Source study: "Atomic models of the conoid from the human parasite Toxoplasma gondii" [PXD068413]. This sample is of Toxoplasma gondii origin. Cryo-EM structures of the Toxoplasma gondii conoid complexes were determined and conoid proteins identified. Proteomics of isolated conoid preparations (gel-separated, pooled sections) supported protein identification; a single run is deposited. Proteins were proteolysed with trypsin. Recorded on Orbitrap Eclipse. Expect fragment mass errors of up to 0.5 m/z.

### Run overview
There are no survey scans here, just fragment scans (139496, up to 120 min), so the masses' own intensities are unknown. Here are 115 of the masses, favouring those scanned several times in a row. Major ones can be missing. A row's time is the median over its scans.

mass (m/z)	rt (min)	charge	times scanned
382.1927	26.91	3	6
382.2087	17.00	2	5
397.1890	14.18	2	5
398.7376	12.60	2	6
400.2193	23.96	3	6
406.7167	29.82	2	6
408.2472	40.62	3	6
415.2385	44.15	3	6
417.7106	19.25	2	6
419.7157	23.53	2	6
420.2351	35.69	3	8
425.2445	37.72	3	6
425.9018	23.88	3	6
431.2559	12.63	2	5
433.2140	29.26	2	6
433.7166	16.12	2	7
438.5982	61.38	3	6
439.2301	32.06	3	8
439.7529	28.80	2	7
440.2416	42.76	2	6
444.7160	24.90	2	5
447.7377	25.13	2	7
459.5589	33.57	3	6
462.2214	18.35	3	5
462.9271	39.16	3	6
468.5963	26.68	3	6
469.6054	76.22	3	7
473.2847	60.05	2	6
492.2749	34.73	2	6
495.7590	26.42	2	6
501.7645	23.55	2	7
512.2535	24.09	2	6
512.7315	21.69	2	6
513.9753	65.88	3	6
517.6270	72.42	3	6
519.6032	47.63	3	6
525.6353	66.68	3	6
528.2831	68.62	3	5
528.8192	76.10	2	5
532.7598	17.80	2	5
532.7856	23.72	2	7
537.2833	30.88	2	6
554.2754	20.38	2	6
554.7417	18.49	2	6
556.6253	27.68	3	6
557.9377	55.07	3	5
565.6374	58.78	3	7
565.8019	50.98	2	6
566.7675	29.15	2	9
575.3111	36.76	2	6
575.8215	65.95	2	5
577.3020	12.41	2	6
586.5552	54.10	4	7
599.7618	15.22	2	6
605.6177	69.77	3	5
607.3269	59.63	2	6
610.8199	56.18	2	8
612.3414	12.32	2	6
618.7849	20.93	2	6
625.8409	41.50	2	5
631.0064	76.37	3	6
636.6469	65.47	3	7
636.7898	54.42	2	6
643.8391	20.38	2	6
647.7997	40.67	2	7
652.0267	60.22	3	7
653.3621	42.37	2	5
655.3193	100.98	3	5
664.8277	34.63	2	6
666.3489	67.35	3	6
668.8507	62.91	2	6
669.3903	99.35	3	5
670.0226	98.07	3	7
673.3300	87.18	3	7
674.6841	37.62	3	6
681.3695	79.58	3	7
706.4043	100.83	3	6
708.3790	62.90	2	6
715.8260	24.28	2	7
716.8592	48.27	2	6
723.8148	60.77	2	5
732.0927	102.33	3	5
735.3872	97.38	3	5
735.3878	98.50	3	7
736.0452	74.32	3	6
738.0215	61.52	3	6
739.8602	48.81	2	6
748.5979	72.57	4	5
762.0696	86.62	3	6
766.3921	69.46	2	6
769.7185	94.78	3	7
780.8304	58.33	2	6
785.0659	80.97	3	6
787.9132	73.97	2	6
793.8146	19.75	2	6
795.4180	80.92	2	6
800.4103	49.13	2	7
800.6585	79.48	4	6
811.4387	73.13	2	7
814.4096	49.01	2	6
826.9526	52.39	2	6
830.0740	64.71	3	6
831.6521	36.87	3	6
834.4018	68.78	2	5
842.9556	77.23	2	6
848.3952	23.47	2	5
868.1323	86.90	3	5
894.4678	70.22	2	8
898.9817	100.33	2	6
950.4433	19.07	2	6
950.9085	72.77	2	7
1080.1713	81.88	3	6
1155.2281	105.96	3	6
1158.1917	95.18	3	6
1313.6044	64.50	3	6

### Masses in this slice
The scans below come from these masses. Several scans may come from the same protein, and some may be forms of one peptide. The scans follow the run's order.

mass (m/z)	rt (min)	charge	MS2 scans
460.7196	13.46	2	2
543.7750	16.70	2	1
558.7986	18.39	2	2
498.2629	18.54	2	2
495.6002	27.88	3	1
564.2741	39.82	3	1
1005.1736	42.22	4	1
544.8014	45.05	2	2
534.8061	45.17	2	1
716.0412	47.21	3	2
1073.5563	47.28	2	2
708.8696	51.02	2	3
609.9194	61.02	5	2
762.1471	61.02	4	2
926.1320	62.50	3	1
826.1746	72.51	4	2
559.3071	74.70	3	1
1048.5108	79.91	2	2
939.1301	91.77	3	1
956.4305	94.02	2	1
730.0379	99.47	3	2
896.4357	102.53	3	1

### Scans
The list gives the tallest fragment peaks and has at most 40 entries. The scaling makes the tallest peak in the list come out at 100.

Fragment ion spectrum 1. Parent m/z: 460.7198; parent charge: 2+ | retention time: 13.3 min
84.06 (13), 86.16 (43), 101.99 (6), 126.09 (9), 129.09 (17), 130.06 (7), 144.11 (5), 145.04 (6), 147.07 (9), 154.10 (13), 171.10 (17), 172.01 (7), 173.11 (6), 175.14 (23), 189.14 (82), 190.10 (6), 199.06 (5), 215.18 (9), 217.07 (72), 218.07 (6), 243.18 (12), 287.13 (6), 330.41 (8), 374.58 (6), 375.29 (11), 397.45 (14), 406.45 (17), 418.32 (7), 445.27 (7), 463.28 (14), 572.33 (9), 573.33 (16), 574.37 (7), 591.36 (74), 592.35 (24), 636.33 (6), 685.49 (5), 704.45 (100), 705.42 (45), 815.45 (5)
What it could be:
- SELESAER (prob. 95%)
Peak annotations:
84.06 13 unassigned
86.16 43 L/I immonium
101.99 6 unassigned
126.09 9 unassigned
129.09 17 unassigned
130.06 7 unassigned
144.11 5 unassigned
145.04 6 unassigned
147.07 9 unassigned
154.10 13 unassigned
171.10 17 unassigned
172.01 7 unassigned
173.11 6 unassigned
175.14 23 y1
189.14 82 a2
190.10 6 unassigned
199.06 5 b2-H2O
215.18 9 unassigned
217.07 72 b2
218.07 6 unassigned
243.18 12 unassigned
287.13 6 unassigned
330.41 8 b3
374.58 6 unassigned
375.29 11 y3
397.45 14 unassigned
406.45 17 unassigned
418.32 7 unassigned
445.27 7 y4-NH3
463.28 14 unassigned
572.33 9 unassigned
573.33 16 y5-H2O
574.37 7 unassigned
591.36 74 y5
592.35 24 y5 isotope
636.33 6 unassigned
685.49 5 unassigned
704.45 100 y6
705.42 45 y6 isotope
815.45 5 y7-H2O

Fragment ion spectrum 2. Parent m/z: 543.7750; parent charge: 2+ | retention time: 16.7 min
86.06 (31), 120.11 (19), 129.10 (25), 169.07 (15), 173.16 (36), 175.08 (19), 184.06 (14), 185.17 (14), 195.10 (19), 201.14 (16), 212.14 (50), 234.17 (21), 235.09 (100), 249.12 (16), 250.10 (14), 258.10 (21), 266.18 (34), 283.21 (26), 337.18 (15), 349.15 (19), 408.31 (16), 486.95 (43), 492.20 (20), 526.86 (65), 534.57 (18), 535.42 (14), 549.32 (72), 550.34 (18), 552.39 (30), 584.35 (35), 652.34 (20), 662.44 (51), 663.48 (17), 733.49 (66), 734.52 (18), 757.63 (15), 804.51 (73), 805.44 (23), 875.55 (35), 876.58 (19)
What it could be:
- NPAAAIGEESK (prob. 99%)
Peak annotations:
86.06 31 L/I immonium
120.11 19 unassigned
129.10 25 y1-H2O
169.07 15 unassigned
173.16 36 unassigned
175.08 19 unassigned
184.06 14 a2
185.17 14 unassigned
195.10 19 b2-NH3
201.14 16 unassigned
212.14 50 b2
234.17 21 y2
235.09 100 unassigned
249.12 16 unassigned
250.10 14 unassigned
258.10 21 unassigned
266.18 34 b3-NH3
283.21 26 b3
337.18 15 b4-NH3
349.15 19 unassigned
408.31 16 b5-NH3
486.95 43 y10++
492.20 20 y4
526.86 65 unassigned
534.57 18 unassigned
535.42 14 unassigned
549.32 72 y5
550.34 18 y5 isotope
552.39 30 unassigned
584.35 35 unassigned
652.34 20 unassigned
662.44 51 y6
663.48 17 y6 isotope
733.49 66 y7
734.52 18 y7 isotope
757.63 15 unassigned
804.51 73 y8
805.44 23 y8 isotope
875.55 35 y9
876.58 19 y9 isotope

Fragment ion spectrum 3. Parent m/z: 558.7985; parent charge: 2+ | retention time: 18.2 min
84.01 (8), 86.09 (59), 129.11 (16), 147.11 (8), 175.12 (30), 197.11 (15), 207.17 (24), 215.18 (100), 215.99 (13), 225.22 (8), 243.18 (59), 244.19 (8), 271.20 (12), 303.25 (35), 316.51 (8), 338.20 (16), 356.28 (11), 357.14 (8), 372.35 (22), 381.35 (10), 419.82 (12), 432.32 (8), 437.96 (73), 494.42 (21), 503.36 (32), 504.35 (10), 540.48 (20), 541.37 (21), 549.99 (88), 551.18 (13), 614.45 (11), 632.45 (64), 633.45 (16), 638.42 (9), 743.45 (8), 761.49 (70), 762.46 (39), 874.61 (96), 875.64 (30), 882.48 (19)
What it could be:
- EILEEAEKR (prob. 99%)
Peak annotations:
84.01 8 unassigned
86.09 59 L/I immonium
129.11 16 unassigned
147.11 8 unassigned
175.12 30 y1
197.11 15 unassigned
207.17 24 unassigned
215.18 100 a2
215.99 13 unassigned
225.22 8 b2-H2O
243.18 59 b2
244.19 8 unassigned
271.20 12 unassigned
303.25 35 y2
316.51 8 unassigned
338.20 16 b3-H2O
356.28 11 b3
357.14 8 unassigned
372.35 22 y6-H2O++
381.35 10 y6++
419.82 12 unassigned
432.32 8 y3
437.96 73 y7++
494.42 21 y8++
503.36 32 y4
504.35 10 y4 isotope
540.48 20 unassigned
541.37 21 unassigned
549.99 88 precursor-H2O++
551.18 13 unassigned
614.45 11 b5
632.45 64 y5
633.45 16 y5 isotope
638.42 9 unassigned
743.45 8 y6-H2O
761.49 70 y6
762.46 39 y6 isotope
874.61 96 y7
875.64 30 y7 isotope
882.48 19 unassigned

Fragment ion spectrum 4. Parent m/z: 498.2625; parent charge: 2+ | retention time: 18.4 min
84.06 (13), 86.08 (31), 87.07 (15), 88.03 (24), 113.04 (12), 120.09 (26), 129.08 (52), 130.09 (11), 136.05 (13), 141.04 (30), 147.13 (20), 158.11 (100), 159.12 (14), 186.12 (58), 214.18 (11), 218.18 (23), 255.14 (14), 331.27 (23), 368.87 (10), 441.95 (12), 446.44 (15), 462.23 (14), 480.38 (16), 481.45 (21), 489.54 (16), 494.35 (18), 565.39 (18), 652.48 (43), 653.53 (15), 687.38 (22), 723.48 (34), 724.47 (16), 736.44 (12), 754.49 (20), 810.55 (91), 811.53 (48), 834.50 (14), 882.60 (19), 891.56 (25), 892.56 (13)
What it could be:
- NASASAYLAK (prob. 99%)
Peak annotations:
84.06 13 unassigned
86.08 31 L/I immonium
87.07 15 unassigned
88.03 24 unassigned
113.04 12 unassigned
120.09 26 unassigned
129.08 52 y1-H2O
130.09 11 unassigned
136.05 13 Y immonium
141.04 30 unassigned
147.13 20 y1
158.11 100 a2
159.12 14 unassigned
186.12 58 b2
214.18 11 unassigned
218.18 23 y2
255.14 14 b3-H2O
331.27 23 y3
368.87 10 unassigned
441.95 12 unassigned
446.44 15 unassigned
462.23 14 unassigned
480.38 16 unassigned
481.45 21 unassigned
489.54 16 precursor-H2O++
494.35 18 y4
565.39 18 y5
652.48 43 y6
653.53 15 y6 isotope
687.38 22 unassigned
723.48 34 y7
724.47 16 y7 isotope
736.44 12 unassigned
754.49 20 unassigned
810.55 91 y8
811.53 48 y8 isotope
834.50 14 unassigned
882.60 19 unassigned
891.56 25 unassigned
892.56 13 unassigned

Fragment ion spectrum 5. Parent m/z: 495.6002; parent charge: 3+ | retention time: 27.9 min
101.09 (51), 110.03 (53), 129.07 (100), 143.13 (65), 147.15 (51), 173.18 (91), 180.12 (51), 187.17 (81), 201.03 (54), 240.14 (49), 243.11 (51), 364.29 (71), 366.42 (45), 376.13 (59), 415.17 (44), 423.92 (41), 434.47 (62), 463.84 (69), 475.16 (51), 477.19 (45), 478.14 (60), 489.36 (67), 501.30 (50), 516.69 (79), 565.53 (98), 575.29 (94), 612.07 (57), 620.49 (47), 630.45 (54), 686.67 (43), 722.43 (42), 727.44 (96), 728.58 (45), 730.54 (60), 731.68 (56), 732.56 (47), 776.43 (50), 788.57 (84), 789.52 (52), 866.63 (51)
What it could be:
- LNQPFGTPEKPTR (prob. 99%)
Peak annotations:
101.09 51 unassigned
110.03 53 unassigned
129.07 100 unassigned
143.13 65 unassigned
147.15 51 unassigned
173.18 91 unassigned
180.12 51 unassigned
187.17 81 unassigned
201.03 54 unassigned
240.14 49 unassigned
243.11 51 unassigned
364.29 71 y6++
366.42 45 unassigned
376.13 59 unassigned
415.17 44 y7++
423.92 41 unassigned
434.47 62 unassigned
463.84 69 unassigned
475.16 51 unassigned
477.19 45 unassigned
478.14 60 unassigned
489.36 67 unassigned
501.30 50 y4
516.69 79 y9++
565.53 98 y10++
575.29 94 unassigned
612.07 57 unassigned
620.49 47 unassigned
630.45 54 y5
686.67 43 y12++
722.43 42 unassigned
727.44 96 y6
728.58 45 y6 isotope
730.54 60 unassigned
731.68 56 unassigned
732.56 47 unassigned
776.43 50 unassigned
788.57 84 unassigned
789.52 52 unassigned
866.63 51 unassigned

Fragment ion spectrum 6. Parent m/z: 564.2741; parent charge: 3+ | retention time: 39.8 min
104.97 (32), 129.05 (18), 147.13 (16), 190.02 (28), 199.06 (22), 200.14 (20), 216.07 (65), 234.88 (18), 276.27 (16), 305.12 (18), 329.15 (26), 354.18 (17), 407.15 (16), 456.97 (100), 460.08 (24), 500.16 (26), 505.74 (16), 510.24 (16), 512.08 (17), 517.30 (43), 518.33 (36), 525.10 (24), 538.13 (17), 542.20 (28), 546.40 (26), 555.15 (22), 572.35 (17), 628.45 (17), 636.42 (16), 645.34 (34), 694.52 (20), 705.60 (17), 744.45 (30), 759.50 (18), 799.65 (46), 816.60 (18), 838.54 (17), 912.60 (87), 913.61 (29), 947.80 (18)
What it could be:
- M(+15.99)LEQAETNLQNVER (prob. 60%)
Peak annotations:
104.97 32 unassigned
129.05 18 unassigned
147.13 16 unassigned
190.02 28 unassigned
199.06 22 unassigned
200.14 20 unassigned
216.07 65 unassigned
234.88 18 unassigned
276.27 16 unassigned
305.12 18 unassigned
329.15 26 unassigned
354.18 17 unassigned
407.15 16 unassigned
456.97 100 unassigned
460.08 24 unassigned
500.16 26 b4-H2O or y4-NH3
505.74 16 unassigned
510.24 16 unassigned
512.08 17 unassigned
517.30 43 y4
518.33 36 unassigned
525.10 24 unassigned
538.13 17 unassigned
542.20 28 unassigned
546.40 26 unassigned
555.15 22 unassigned
572.35 17 b5-NH3
628.45 17 unassigned
636.42 16 unassigned
645.34 34 y5
694.52 20 b12++
705.60 17 unassigned
744.45 30 unassigned
759.50 18 unassigned
799.65 46 unassigned
816.60 18 unassigned
838.54 17 unassigned
912.60 87 unassigned
913.61 29 unassigned
947.80 18 unassigned

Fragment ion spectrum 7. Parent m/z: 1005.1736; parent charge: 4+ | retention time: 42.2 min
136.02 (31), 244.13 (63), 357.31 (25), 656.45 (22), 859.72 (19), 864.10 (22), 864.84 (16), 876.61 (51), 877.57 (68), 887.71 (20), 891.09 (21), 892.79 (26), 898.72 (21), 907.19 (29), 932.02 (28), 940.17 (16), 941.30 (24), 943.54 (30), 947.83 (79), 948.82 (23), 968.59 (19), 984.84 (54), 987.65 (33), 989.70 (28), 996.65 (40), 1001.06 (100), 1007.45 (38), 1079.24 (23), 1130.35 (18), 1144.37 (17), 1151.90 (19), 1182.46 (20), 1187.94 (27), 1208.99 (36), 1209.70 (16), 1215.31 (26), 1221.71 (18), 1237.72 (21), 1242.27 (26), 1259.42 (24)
What it could be: not identified

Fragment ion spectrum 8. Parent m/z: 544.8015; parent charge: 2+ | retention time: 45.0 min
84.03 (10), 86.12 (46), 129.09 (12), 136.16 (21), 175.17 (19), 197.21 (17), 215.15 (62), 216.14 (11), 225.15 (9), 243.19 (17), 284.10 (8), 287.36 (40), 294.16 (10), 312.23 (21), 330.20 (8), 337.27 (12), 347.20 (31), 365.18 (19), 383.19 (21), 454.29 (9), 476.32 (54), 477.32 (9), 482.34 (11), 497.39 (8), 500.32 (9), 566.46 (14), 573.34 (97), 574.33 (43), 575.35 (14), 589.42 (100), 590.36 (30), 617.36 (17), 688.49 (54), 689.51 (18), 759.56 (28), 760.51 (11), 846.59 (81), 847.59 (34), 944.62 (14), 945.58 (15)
What it could be:
- ELSAVLETAR (prob. 99%)
Peak annotations:
84.03 10 unassigned
86.12 46 L/I immonium
129.09 12 unassigned
136.16 21 unassigned
175.17 19 y1
197.21 17 unassigned
215.15 62 a2
216.14 11 unassigned
225.15 9 b2-H2O
243.19 17 b2
284.10 8 unassigned
287.36 40 unassigned
294.16 10 unassigned
312.23 21 b3-H2O
330.20 8 unassigned
337.27 12 unassigned
347.20 31 y3
365.18 19 unassigned
383.19 21 b4-H2O
454.29 9 unassigned
476.32 54 y4
477.32 9 y4 isotope
482.34 11 b5-H2O
497.39 8 unassigned
500.32 9 b5
566.46 14 unassigned
573.34 97 unassigned
574.33 43 unassigned
575.35 14 unassigned
589.42 100 y5
590.36 30 y5 isotope
617.36 17 unassigned
688.49 54 y6
689.51 18 y6 isotope
759.56 28 y7
760.51 11 y7 isotope
846.59 81 y8
847.59 34 y8 isotope
944.62 14 unassigned
945.58 15 unassigned

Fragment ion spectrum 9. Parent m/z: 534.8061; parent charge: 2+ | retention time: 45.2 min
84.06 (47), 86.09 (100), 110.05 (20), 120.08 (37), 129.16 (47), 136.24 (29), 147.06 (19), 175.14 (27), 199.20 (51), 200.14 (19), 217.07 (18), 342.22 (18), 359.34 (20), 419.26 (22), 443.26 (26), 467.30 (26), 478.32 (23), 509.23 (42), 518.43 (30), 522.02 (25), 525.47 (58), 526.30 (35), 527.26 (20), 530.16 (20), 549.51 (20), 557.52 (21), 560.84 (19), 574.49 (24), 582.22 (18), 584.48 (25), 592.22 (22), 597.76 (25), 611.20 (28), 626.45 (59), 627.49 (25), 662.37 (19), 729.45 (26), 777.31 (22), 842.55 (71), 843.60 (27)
What it could be:
- LIDTPGIPSR (prob. 99%)
Peak annotations:
84.06 47 unassigned
86.09 100 unassigned
110.05 20 unassigned
120.08 37 unassigned
129.16 47 unassigned
136.24 29 unassigned
147.06 19 unassigned
175.14 27 y1
199.20 51 a2
200.14 19 unassigned
217.07 18 unassigned
342.22 18 b3 or y3-NH3
359.34 20 y3
419.26 22 unassigned
443.26 26 b4
467.30 26 unassigned
478.32 23 y9++
509.23 42 unassigned
518.43 30 unassigned
522.02 25 unassigned
525.47 58 precursor-H2O++
526.30 35 unassigned
527.26 20 unassigned
530.16 20 unassigned
549.51 20 unassigned
557.52 21 unassigned
560.84 19 unassigned
574.49 24 unassigned
582.22 18 unassigned
584.48 25 unassigned
592.22 22 unassigned
597.76 25 unassigned
611.20 28 unassigned
626.45 59 y6
627.49 25 y6 isotope
662.37 19 unassigned
729.45 26 unassigned
777.31 22 unassigned
842.55 71 y8
843.60 27 y8 isotope

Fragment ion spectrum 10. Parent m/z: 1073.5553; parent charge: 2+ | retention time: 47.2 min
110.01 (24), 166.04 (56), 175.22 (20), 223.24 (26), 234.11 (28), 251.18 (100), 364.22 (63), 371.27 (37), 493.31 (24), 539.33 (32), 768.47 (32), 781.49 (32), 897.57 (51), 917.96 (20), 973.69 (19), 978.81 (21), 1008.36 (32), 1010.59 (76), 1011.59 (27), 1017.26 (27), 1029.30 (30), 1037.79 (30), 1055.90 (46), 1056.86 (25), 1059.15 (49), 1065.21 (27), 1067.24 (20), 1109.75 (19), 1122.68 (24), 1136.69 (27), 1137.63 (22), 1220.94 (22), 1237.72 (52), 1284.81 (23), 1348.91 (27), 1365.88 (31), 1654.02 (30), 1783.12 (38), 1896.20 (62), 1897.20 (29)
What it could be:
- IHLEC(+57.02)QQQVIETQPAPVR (prob. 99%)
Peak annotations:
110.01 24 H immonium
166.04 56 unassigned
175.22 20 y1
223.24 26 a2
234.11 28 unassigned
251.18 100 b2
364.22 63 b3
371.27 37 y3
493.31 24 b4
539.33 32 y5
768.47 32 y7
781.49 32 b6
897.57 51 y8
917.96 20 unassigned
973.69 19 unassigned
978.81 21 unassigned
1008.36 32 unassigned
1010.59 76 y9
1011.59 27 y9 isotope
1017.26 27 y17++
1029.30 30 unassigned
1037.79 30 b8
1055.90 46 unassigned
1056.86 25 unassigned
1059.15 49 unassigned
1065.21 27 unassigned
1067.24 20 unassigned
1109.75 19 y10
1122.68 24 unassigned
1136.69 27 b9
1137.63 22 b9 isotope
1220.94 22 unassigned
1237.72 52 y11
1284.81 23 unassigned
1348.91 27 y12-NH3
1365.88 31 y12
1654.02 30 y14
1783.12 38 y15
1896.20 62 y16
1897.20 29 y16 isotope

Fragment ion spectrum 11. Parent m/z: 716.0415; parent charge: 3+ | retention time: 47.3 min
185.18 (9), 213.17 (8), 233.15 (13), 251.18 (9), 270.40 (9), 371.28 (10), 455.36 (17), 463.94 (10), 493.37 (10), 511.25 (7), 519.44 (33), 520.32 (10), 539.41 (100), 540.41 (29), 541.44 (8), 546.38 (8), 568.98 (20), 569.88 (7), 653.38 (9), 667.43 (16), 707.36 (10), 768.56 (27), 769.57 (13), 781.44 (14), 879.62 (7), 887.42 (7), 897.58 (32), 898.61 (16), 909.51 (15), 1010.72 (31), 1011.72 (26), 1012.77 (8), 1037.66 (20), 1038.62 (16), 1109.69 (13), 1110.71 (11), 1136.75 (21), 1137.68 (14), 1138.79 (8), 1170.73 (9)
Same neutral mass as scan 10, in a different charge state and at about the same time. Shared peaks include scan 10's b8, b9, y3, y5, y7, y8, y9 and y10.
What it could be:
- IHLEC(+57.02)QQQVIETQPAPVR (prob. 99%)
Peak annotations:
185.18 9 unassigned
213.17 8 unassigned
233.15 13 b2-H2O
251.18 9 b2
270.40 9 y5++
371.28 10 y3
455.36 17 b7++
463.94 10 unassigned
493.37 10 b4
511.25 7 unassigned
519.44 33 b8++
520.32 10 unassigned
539.41 100 y5
540.41 29 y5 isotope
541.44 8 unassigned
546.38 8 y10-H2O++
568.98 20 b9++
569.88 7 unassigned
653.38 9 b5
667.43 16 y6
707.36 10 unassigned
768.56 27 y7
769.57 13 y7 isotope
781.44 14 b6
879.62 7 unassigned
887.42 7 unassigned
897.58 32 y8
898.61 16 y8 isotope
909.51 15 b7
1010.72 31 y9
1011.72 26 unassigned
1012.77 8 unassigned
1037.66 20 b8
1038.62 16 b8 isotope
1109.69 13 y10
1110.71 11 y10 isotope
1136.75 21 b9
1137.68 14 b9 isotope
1138.79 8 unassigned
1170.73 9 unassigned

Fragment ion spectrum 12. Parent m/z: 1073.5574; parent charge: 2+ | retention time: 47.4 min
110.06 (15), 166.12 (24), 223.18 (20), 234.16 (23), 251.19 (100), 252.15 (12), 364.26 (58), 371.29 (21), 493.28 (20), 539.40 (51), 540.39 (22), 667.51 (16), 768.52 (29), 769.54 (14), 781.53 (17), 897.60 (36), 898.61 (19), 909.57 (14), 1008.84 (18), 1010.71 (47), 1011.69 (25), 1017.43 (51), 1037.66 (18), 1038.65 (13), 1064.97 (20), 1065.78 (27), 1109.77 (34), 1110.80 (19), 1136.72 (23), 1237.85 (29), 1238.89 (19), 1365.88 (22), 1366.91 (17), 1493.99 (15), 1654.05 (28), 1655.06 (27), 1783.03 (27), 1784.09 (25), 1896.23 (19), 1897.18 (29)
The same neutral mass as scan 11, in a different charge state and at about the same time. Shared peaks include scan 11's b9, y3, y5, y6, y7, y8, y9 and y10.
What it could be:
- IHLEC(+57.02)QQQVIETQPAPVR (prob. 99%)
Peak annotations:
110.06 15 H immonium
166.12 24 unassigned
223.18 20 a2
234.16 23 unassigned
251.19 100 b2
252.15 12 unassigned
364.26 58 b3
371.29 21 y3
493.28 20 b4
539.40 51 y5
540.39 22 y5 isotope
667.51 16 y6
768.52 29 y7
769.54 14 y7 isotope
781.53 17 b6
897.60 36 y8
898.61 19 y8 isotope
909.57 14 b7
1008.84 18 unassigned
1010.71 47 y9
1011.69 25 y9 isotope
1017.43 51 y17++
1037.66 18 b8
1038.65 13 b8 isotope
1064.97 20 precursor-H2O++
1065.78 27 unassigned
1109.77 34 y10
1110.80 19 y10 isotope
1136.72 23 b9
1237.85 29 y11
1238.89 19 y11 isotope
1365.88 22 y12
1366.91 17 y12 isotope
1493.99 15 y13
1654.05 28 y14
1655.06 27 y14 isotope
1783.03 27 y15
1784.09 25 y15 isotope
1896.23 19 y16
1897.18 29 unassigned

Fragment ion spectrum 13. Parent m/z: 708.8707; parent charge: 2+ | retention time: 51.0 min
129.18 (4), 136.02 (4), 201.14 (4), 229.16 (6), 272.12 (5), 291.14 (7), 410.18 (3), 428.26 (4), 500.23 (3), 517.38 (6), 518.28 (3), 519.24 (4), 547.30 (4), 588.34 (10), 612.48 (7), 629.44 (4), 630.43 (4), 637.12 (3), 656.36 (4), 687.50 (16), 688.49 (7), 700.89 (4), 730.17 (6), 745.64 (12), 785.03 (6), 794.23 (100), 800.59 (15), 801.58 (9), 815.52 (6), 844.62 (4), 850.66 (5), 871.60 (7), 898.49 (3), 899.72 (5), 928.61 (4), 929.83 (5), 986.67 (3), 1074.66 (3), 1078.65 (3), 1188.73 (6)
What it could be:
- VEDSSVLGLSSAPR (prob. 99%)
Peak annotations:
129.18 4 unassigned
136.02 4 unassigned
201.14 4 a2
229.16 6 b2
272.12 5 y2
291.14 7 unassigned
410.18 3 unassigned
428.26 4 unassigned
500.23 3 b5-H2O
517.38 6 y5
518.28 3 b5
519.24 4 unassigned
547.30 4 unassigned
588.34 10 unassigned
612.48 7 y6-H2O
629.44 4 unassigned
630.43 4 y6
637.12 3 unassigned
656.36 4 unassigned
687.50 16 y7
688.49 7 y7 isotope
700.89 4 unassigned
730.17 6 unassigned
745.64 12 unassigned
785.03 6 unassigned
794.23 100 unassigned
800.59 15 y8
801.58 9 y8 isotope
815.52 6 unassigned
844.62 4 unassigned
850.66 5 unassigned
871.60 7 unassigned
898.49 3 unassigned
899.72 5 y9
928.61 4 unassigned
929.83 5 unassigned
986.67 3 y10
1074.66 3 b11
1078.65 3 unassigned
1188.73 6 y12

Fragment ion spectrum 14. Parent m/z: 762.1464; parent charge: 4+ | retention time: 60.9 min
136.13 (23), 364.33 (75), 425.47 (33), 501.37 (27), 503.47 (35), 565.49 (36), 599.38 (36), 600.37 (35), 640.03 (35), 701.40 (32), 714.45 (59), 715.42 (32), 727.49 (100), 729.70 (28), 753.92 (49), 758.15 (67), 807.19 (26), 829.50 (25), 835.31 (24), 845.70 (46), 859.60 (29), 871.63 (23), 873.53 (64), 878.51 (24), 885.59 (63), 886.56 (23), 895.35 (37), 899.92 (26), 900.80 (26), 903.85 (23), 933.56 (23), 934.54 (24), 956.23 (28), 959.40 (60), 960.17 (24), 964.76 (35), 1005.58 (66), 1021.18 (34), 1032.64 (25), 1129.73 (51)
Against scan 5, the neutral mass is about 1560.78 Da heavier. Recurring here: scan 5's y4, y6, y6++ and y10++.
What it could be:
- LREISDYQLEADKLNQPFGTPEKPTR (prob. 99%)
Peak annotations:
136.13 23 Y immonium
364.33 75 y6++
425.47 33 unassigned
501.37 27 y4
503.47 35 b8++
565.49 36 y10++
599.38 36 b5
600.37 35 unassigned
640.03 35 b16+++
701.40 32 unassigned
714.45 59 b6
715.42 32 b6 isotope
727.49 100 y6
729.70 28 unassigned
753.92 49 unassigned
758.15 67 unassigned
807.19 26 y14++
829.50 25 unassigned
835.31 24 unassigned
845.70 46 y22+++
859.60 29 b7-H2O
871.63 23 unassigned
873.53 64 unassigned
878.51 24 unassigned
885.59 63 y8
886.56 23 y8 isotope
895.35 37 b15++
899.92 26 y16++
900.80 26 unassigned
903.85 23 unassigned
933.56 23 unassigned
934.54 24 unassigned
956.23 28 unassigned
959.40 60 b16++
960.17 24 unassigned
964.76 35 y17++
1005.58 66 b8
1021.18 34 y18++
1032.64 25 y9
1129.73 51 y10

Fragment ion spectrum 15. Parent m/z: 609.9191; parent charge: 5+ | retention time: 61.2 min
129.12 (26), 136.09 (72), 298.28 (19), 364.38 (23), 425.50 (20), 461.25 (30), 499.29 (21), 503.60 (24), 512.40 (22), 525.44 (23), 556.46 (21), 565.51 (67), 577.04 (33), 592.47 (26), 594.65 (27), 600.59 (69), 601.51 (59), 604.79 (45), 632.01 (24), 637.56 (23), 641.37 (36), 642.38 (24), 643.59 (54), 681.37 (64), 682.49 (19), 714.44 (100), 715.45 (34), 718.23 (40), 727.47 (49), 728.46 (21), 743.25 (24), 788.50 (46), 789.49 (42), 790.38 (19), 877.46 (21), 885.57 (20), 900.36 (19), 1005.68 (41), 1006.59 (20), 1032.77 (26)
The same neutral mass as scan 14, at another charge and at about the same time. Shared peaks include that scan's b8, b8++, y6, y6++, y8, y9, y10++ and y16++.
What it could be:
- LREISDYQLEADKLNQPFGTPEKPTR (prob. 99%)
Peak annotations:
129.12 26 unassigned
136.09 72 Y immonium
298.28 19 unassigned
364.38 23 y6++
425.50 20 unassigned
461.25 30 unassigned
499.29 21 unassigned
503.60 24 b8++
512.40 22 b4
525.44 23 unassigned
556.46 21 unassigned
565.51 67 y10++
577.04 33 y15+++
592.47 26 unassigned
594.65 27 unassigned
600.59 69 y16+++
601.51 59 unassigned
604.79 45 unassigned
632.01 24 unassigned
637.56 23 unassigned
641.37 36 unassigned
642.38 24 unassigned
643.59 54 y17+++
681.37 64 y18+++
682.49 19 unassigned
714.44 100 b6
715.45 34 b6 isotope
718.23 40 unassigned
727.47 49 y6
728.46 21 y6 isotope
743.25 24 y13++
788.50 46 unassigned
789.49 42 unassigned
790.38 19 unassigned
877.46 21 b7
885.57 20 y8
900.36 19 y16++
1005.68 41 b8
1006.59 20 b8 isotope
1032.77 26 y9

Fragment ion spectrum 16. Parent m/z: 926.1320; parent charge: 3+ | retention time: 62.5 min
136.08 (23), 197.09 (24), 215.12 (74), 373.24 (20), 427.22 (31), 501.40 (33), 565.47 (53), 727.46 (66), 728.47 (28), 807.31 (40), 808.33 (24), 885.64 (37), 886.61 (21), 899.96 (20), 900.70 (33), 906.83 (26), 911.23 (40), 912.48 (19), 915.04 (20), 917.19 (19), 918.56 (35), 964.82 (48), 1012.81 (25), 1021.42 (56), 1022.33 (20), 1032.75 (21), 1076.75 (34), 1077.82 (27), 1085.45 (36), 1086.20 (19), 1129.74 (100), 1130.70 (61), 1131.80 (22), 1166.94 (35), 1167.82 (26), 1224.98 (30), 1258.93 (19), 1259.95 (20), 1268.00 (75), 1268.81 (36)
Compared with scan 14, this peptide measures about 269.18 Da lighter. Shared peaks include that scan's y8, y9, y10, y10++, y14++, y16++, y17++ and y18++.
What it could be:
- EISDYQLEADKLNQPFGTPEKPTR (prob. 99%)
Peak annotations:
136.08 23 Y immonium
197.09 24 unassigned
215.12 74 a2
373.24 20 y3
427.22 31 b4-H2O
501.40 33 y4
565.47 53 y10++
727.46 66 y6
728.47 28 y6 isotope
807.31 40 y14++
808.33 24 unassigned
885.64 37 y8
886.61 21 y8 isotope
899.96 20 y16++
900.70 33 unassigned
906.83 26 unassigned
911.23 40 unassigned
912.48 19 unassigned
915.04 20 unassigned
917.19 19 unassigned
918.56 35 unassigned
964.82 48 y17++
1012.81 25 unassigned
1021.42 56 y18++
1022.33 20 unassigned
1032.75 21 y9
1076.75 34 unassigned
1077.82 27 unassigned
1085.45 36 y19++
1086.20 19 unassigned
1129.74 100 y10
1130.70 61 y10 isotope
1131.80 22 unassigned
1166.94 35 y20++
1167.82 26 unassigned
1224.98 30 unassigned
1258.93 19 y22-H2O++
1259.95 20 unassigned
1268.00 75 y22++
1268.81 36 unassigned

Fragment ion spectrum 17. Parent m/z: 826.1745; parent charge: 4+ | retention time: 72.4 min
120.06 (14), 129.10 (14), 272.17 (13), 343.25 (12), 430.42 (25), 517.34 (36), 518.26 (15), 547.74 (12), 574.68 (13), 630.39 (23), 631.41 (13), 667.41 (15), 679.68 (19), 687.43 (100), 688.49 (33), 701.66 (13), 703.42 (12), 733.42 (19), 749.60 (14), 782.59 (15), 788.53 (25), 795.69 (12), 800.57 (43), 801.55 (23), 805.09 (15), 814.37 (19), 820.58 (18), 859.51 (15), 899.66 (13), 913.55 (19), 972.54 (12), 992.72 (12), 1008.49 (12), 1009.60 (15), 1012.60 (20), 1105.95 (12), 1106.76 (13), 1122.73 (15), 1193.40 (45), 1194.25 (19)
Compared with scan 13, the neutral mass is about 1884.94 Da heavier. Shared peaks include that scan's y2, y5, y6, y7, y8 and y9.
What it could be:
- VVHGNELSTATGAYM(+15.99)PLKVEDSSVLGLSSAPR (prob. 90%)
Peak annotations:
120.06 14 unassigned
129.10 14 unassigned
272.17 13 y2
343.25 12 y3
430.42 25 y4
517.34 36 y5
518.26 15 y5 isotope
547.74 12 unassigned
574.68 13 unassigned
630.39 23 y6
631.41 13 unassigned
667.41 15 unassigned
679.68 19 unassigned
687.43 100 y7
688.49 33 y7 isotope
701.66 13 unassigned
703.42 12 unassigned
733.42 19 unassigned
749.60 14 b7
782.59 15 y8-H2O
788.53 25 unassigned
795.69 12 unassigned
800.57 43 y8
801.55 23 y8 isotope
805.09 15 unassigned
814.37 19 unassigned
820.58 18 y16-H2O++
859.51 15 unassigned
899.66 13 y9
913.55 19 unassigned
972.54 12 unassigned
992.72 12 unassigned
1008.49 12 b10
1009.60 15 unassigned
1012.60 20 unassigned
1105.95 12 unassigned
1106.76 13 unassigned
1122.73 15 unassigned
1193.40 45 b23-H2O++
1194.25 19 unassigned

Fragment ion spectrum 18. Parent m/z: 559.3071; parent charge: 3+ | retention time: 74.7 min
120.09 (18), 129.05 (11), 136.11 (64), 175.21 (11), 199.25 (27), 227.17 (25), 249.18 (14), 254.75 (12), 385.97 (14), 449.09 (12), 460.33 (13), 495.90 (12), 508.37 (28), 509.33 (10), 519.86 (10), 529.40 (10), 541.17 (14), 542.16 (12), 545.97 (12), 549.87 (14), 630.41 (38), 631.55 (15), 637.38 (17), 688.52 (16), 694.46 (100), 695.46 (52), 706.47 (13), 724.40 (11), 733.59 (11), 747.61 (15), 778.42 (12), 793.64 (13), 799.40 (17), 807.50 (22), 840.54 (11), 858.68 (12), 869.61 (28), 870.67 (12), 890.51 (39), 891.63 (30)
What it could be:
- KLLYSTYLGEFSVR (prob. 90%)
Peak annotations:
120.09 18 F immonium
129.05 11 unassigned
136.11 64 Y immonium
175.21 11 y1
199.25 27 unassigned
227.17 25 unassigned
249.18 14 unassigned
254.75 12 y4++
385.97 14 unassigned
449.09 12 unassigned
460.33 13 unassigned
495.90 12 unassigned
508.37 28 y4
509.33 10 y4 isotope
519.86 10 unassigned
529.40 10 unassigned
541.17 14 unassigned
542.16 12 unassigned
545.97 12 unassigned
549.87 14 unassigned
630.41 38 unassigned
631.55 15 unassigned
637.38 17 y5
688.52 16 b6-H2O
694.46 100 y6
695.46 52 y6 isotope
706.47 13 b6
724.40 11 unassigned
733.59 11 unassigned
747.61 15 unassigned
778.42 12 unassigned
793.64 13 unassigned
799.40 17 unassigned
807.50 22 y7
840.54 11 unassigned
858.68 12 unassigned
869.61 28 b7
870.67 12 b7 isotope
890.51 39 unassigned
891.63 30 unassigned

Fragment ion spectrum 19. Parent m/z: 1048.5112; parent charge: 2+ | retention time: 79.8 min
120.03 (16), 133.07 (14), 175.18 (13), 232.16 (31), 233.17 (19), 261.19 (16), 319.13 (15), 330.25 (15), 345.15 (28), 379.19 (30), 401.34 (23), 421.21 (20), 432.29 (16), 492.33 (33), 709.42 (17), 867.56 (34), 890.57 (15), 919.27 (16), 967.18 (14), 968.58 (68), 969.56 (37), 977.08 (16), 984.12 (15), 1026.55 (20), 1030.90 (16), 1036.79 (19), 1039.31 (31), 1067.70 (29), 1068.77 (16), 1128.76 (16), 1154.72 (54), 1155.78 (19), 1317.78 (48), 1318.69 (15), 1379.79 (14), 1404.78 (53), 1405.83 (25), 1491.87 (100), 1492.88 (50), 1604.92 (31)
What it could be:
- IFC(+57.02)ALSSYSVTGTNYLSGR (prob. 99%)
Peak annotations:
120.03 16 F immonium
133.07 14 unassigned
175.18 13 y1
232.16 31 y2
233.17 19 unassigned
261.19 16 b2
319.13 15 y3
330.25 15 unassigned
345.15 28 unassigned
379.19 30 unassigned
401.34 23 unassigned
421.21 20 b3
432.29 16 y4
492.33 33 b4
709.42 17 y6
867.56 34 y8
890.57 15 unassigned
919.27 16 unassigned
967.18 14 unassigned
968.58 68 y9
969.56 37 y9 isotope
977.08 16 unassigned
984.12 15 unassigned
1026.55 20 unassigned
1030.90 16 unassigned
1036.79 19 unassigned
1039.31 31 precursor-H2O++
1067.70 29 y10
1068.77 16 y10 isotope
1128.76 16 b10
1154.72 54 y11
1155.78 19 y11 isotope
1317.78 48 y12
1318.69 15 y12 isotope
1379.79 14 unassigned
1404.78 53 y13
1405.83 25 y13 isotope
1491.87 100 y14
1492.88 50 y14 isotope
1604.92 31 y15

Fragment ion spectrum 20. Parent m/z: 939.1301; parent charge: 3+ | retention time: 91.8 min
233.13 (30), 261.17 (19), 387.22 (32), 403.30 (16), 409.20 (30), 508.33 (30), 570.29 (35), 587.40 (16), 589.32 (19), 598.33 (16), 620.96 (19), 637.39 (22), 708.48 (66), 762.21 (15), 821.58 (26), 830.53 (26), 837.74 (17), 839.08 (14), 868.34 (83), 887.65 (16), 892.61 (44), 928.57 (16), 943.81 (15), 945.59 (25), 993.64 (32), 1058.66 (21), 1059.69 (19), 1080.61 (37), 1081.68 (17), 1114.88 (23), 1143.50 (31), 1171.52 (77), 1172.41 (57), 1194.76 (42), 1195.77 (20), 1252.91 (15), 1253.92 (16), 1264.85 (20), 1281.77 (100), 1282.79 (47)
What it could be:
- VDPYGGPDELVGDC(+57.02)AVLLDQLADQKK (prob. 90%)
Peak annotations:
233.13 30 unassigned
261.17 19 unassigned
387.22 32 unassigned
403.30 16 y3
409.20 30 unassigned
508.33 30 unassigned
570.29 35 unassigned
587.40 16 unassigned
589.32 19 y5 or b6
598.33 16 unassigned
620.96 19 unassigned
637.39 22 unassigned
708.48 66 unassigned
762.21 15 y21+++
821.58 26 unassigned
830.53 26 y7
837.74 17 y15++
839.08 14 unassigned
868.34 83 unassigned
887.65 16 unassigned
892.61 44 unassigned
928.57 16 y8-NH3
943.81 15 y17++
945.59 25 y8
993.64 32 b19++
1058.66 21 y9
1059.69 19 unassigned
1080.61 37 unassigned
1081.68 17 unassigned
1114.88 23 unassigned
1143.50 31 unassigned
1171.52 77 y22++ or y10
1172.41 57 unassigned
1194.76 42 unassigned
1195.77 20 unassigned
1252.91 15 y23++
1253.92 16 unassigned
1264.85 20 unassigned
1281.77 100 unassigned
1282.79 47 unassigned

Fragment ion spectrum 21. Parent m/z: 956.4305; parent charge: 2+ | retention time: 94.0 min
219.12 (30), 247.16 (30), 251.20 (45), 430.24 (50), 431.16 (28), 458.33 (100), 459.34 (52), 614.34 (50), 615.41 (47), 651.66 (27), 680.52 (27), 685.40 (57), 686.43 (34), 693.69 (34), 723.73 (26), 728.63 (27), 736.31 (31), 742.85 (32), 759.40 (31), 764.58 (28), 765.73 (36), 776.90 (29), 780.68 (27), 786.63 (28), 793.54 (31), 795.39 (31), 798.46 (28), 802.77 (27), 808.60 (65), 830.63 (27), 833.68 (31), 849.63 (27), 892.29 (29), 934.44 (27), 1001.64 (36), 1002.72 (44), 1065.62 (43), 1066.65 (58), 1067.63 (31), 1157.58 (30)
What it could be: unknown

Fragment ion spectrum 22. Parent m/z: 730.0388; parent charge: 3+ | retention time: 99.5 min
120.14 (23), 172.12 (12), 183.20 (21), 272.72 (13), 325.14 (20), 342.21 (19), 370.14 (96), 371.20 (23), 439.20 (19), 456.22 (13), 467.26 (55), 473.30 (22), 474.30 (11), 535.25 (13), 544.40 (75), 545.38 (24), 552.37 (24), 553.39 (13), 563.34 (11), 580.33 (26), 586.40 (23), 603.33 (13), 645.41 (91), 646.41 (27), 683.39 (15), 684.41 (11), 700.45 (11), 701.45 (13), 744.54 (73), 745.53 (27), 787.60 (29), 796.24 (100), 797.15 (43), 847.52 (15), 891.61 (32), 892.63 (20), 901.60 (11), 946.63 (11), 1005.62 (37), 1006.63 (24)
What it could be: unidentified

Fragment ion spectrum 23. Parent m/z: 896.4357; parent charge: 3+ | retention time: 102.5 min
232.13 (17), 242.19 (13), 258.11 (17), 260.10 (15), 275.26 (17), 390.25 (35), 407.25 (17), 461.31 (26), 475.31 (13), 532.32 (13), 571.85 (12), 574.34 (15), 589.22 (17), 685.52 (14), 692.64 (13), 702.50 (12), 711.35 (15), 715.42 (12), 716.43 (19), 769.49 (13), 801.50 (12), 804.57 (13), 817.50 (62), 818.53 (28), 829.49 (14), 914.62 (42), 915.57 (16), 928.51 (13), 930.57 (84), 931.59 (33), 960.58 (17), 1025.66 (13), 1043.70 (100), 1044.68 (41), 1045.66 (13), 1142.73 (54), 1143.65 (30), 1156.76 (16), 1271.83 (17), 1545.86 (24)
Compared with scan 20, the neutral mass is about 128.08 Da lighter. Moved by the same mass: scan 20's y3 to 275.26 (y2 here), y7 to 702.50 (y6 here), y8 to 817.50 (y7 here), y9 to 930.57 (y8 here).
What it could be:
- VDPYGGPDELVGDC(+57.02)AVLLDQLADQK (prob. 99%)
Peak annotations:
232.13 17 unassigned
242.19 13 unassigned
258.11 17 unassigned
260.10 15 unassigned
275.26 17 y2
390.25 35 y3
407.25 17 unassigned
461.31 26 y4
475.31 13 b4
532.32 13 b5
571.85 12 y10++ or b11++
574.34 15 y5
589.22 17 b6
685.52 14 y6-NH3
692.64 13 unassigned
702.50 12 y6
711.35 15 unassigned
715.42 12 unassigned
716.43 19 unassigned
769.49 13 unassigned
801.50 12 b8
804.57 13 unassigned
817.50 62 y7
818.53 28 y7 isotope
829.49 14 unassigned
914.62 42 unassigned
915.57 16 unassigned
928.51 13 unassigned
930.57 84 y8
931.59 33 y8 isotope
960.58 17 unassigned
1025.66 13 y9-H2O
1043.70 100 y9
1044.68 41 y9 isotope
1045.66 13 unassigned
1142.73 54 y10
1143.65 30 y10 isotope
1156.76 16 unassigned
1271.83 17 unassigned
1545.86 24 y14

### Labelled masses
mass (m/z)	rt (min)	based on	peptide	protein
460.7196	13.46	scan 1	SELESAER	Multi-pass transmembrane protein (A0A125YH16)
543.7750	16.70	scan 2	NPAAAIGEESK	Multi-pass transmembrane protein (A0A125YH16)
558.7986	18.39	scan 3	EILEEAEKR	Multi-pass transmembrane protein (A0A125YH16)
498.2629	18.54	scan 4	NASASAYLAK	Multi-pass transmembrane protein (A0A125YH16)
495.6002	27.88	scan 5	LNQPFGTPEKPTR	Multi-pass transmembrane protein (A0A125YH16)
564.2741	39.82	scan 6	M(+15.99)LEQAETNLQNVER (uncertain)	Multi-pass transmembrane protein (A0A125YH16), if the peptide is right
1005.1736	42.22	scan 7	unassigned	-
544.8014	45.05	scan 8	ELSAVLETAR	Multi-pass transmembrane protein (A0A125YH16)
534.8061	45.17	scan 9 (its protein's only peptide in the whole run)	LIDTPGIPSR	DnaJ domain-containing protein (S8GCD5) (rests on one peptide)
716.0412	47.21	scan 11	IHLEC(+57.02)QQQVIETQPAPVR	Multi-pass transmembrane protein (A0A125YH16)
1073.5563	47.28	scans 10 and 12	IHLEC(+57.02)QQQVIETQPAPVR	Multi-pass transmembrane protein (A0A125YH16)
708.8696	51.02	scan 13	VEDSSVLGLSSAPR	Multi-pass transmembrane protein (A0A125YH16)
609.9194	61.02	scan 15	LREISDYQLEADKLNQPFGTPEKPTR	Multi-pass transmembrane protein (A0A125YH16)
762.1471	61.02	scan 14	LREISDYQLEADKLNQPFGTPEKPTR	Multi-pass transmembrane protein (A0A125YH16)
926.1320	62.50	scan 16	EISDYQLEADKLNQPFGTPEKPTR	Multi-pass transmembrane protein (A0A125YH16)
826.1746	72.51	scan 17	VVHGNELSTATGAYM(+15.99)PLKVEDSSVLGLSSAPR	Multi-pass transmembrane protein (A0A125YH16)
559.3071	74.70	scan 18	KLLYSTYLGEFSVR	Multi-pass transmembrane protein (A0A125YH16)
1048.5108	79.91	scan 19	IFC(+57.02)ALSSYSVTGTNYLSGR	Multi-pass transmembrane protein (A0A125YH16)
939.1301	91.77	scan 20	VDPYGGPDELVGDC(+57.02)AVLLDQLADQKK	Multi-pass transmembrane protein (A0A125YH16)
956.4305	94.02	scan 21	unassigned	-
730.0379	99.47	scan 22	unassigned	-
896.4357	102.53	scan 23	VDPYGGPDELVGDC(+57.02)AVLLDQLADQK	Multi-pass transmembrane protein (A0A125YH16)

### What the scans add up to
- Scans 1, 2, 3, 4, 5, 8, 10, 11, 12, 13, 14, 15, 16, 17, 18, 19, 20 and 23: 15 peptides of Multi-pass transmembrane protein (TGME49_267620, A0A125YH16). These scans cover residues 32-40, 81-99, 111-128, 143-153, 180-197, 225-250, 275-288, 293-318 and 463-504 of its 508 residues. Scan 6 may belong here too.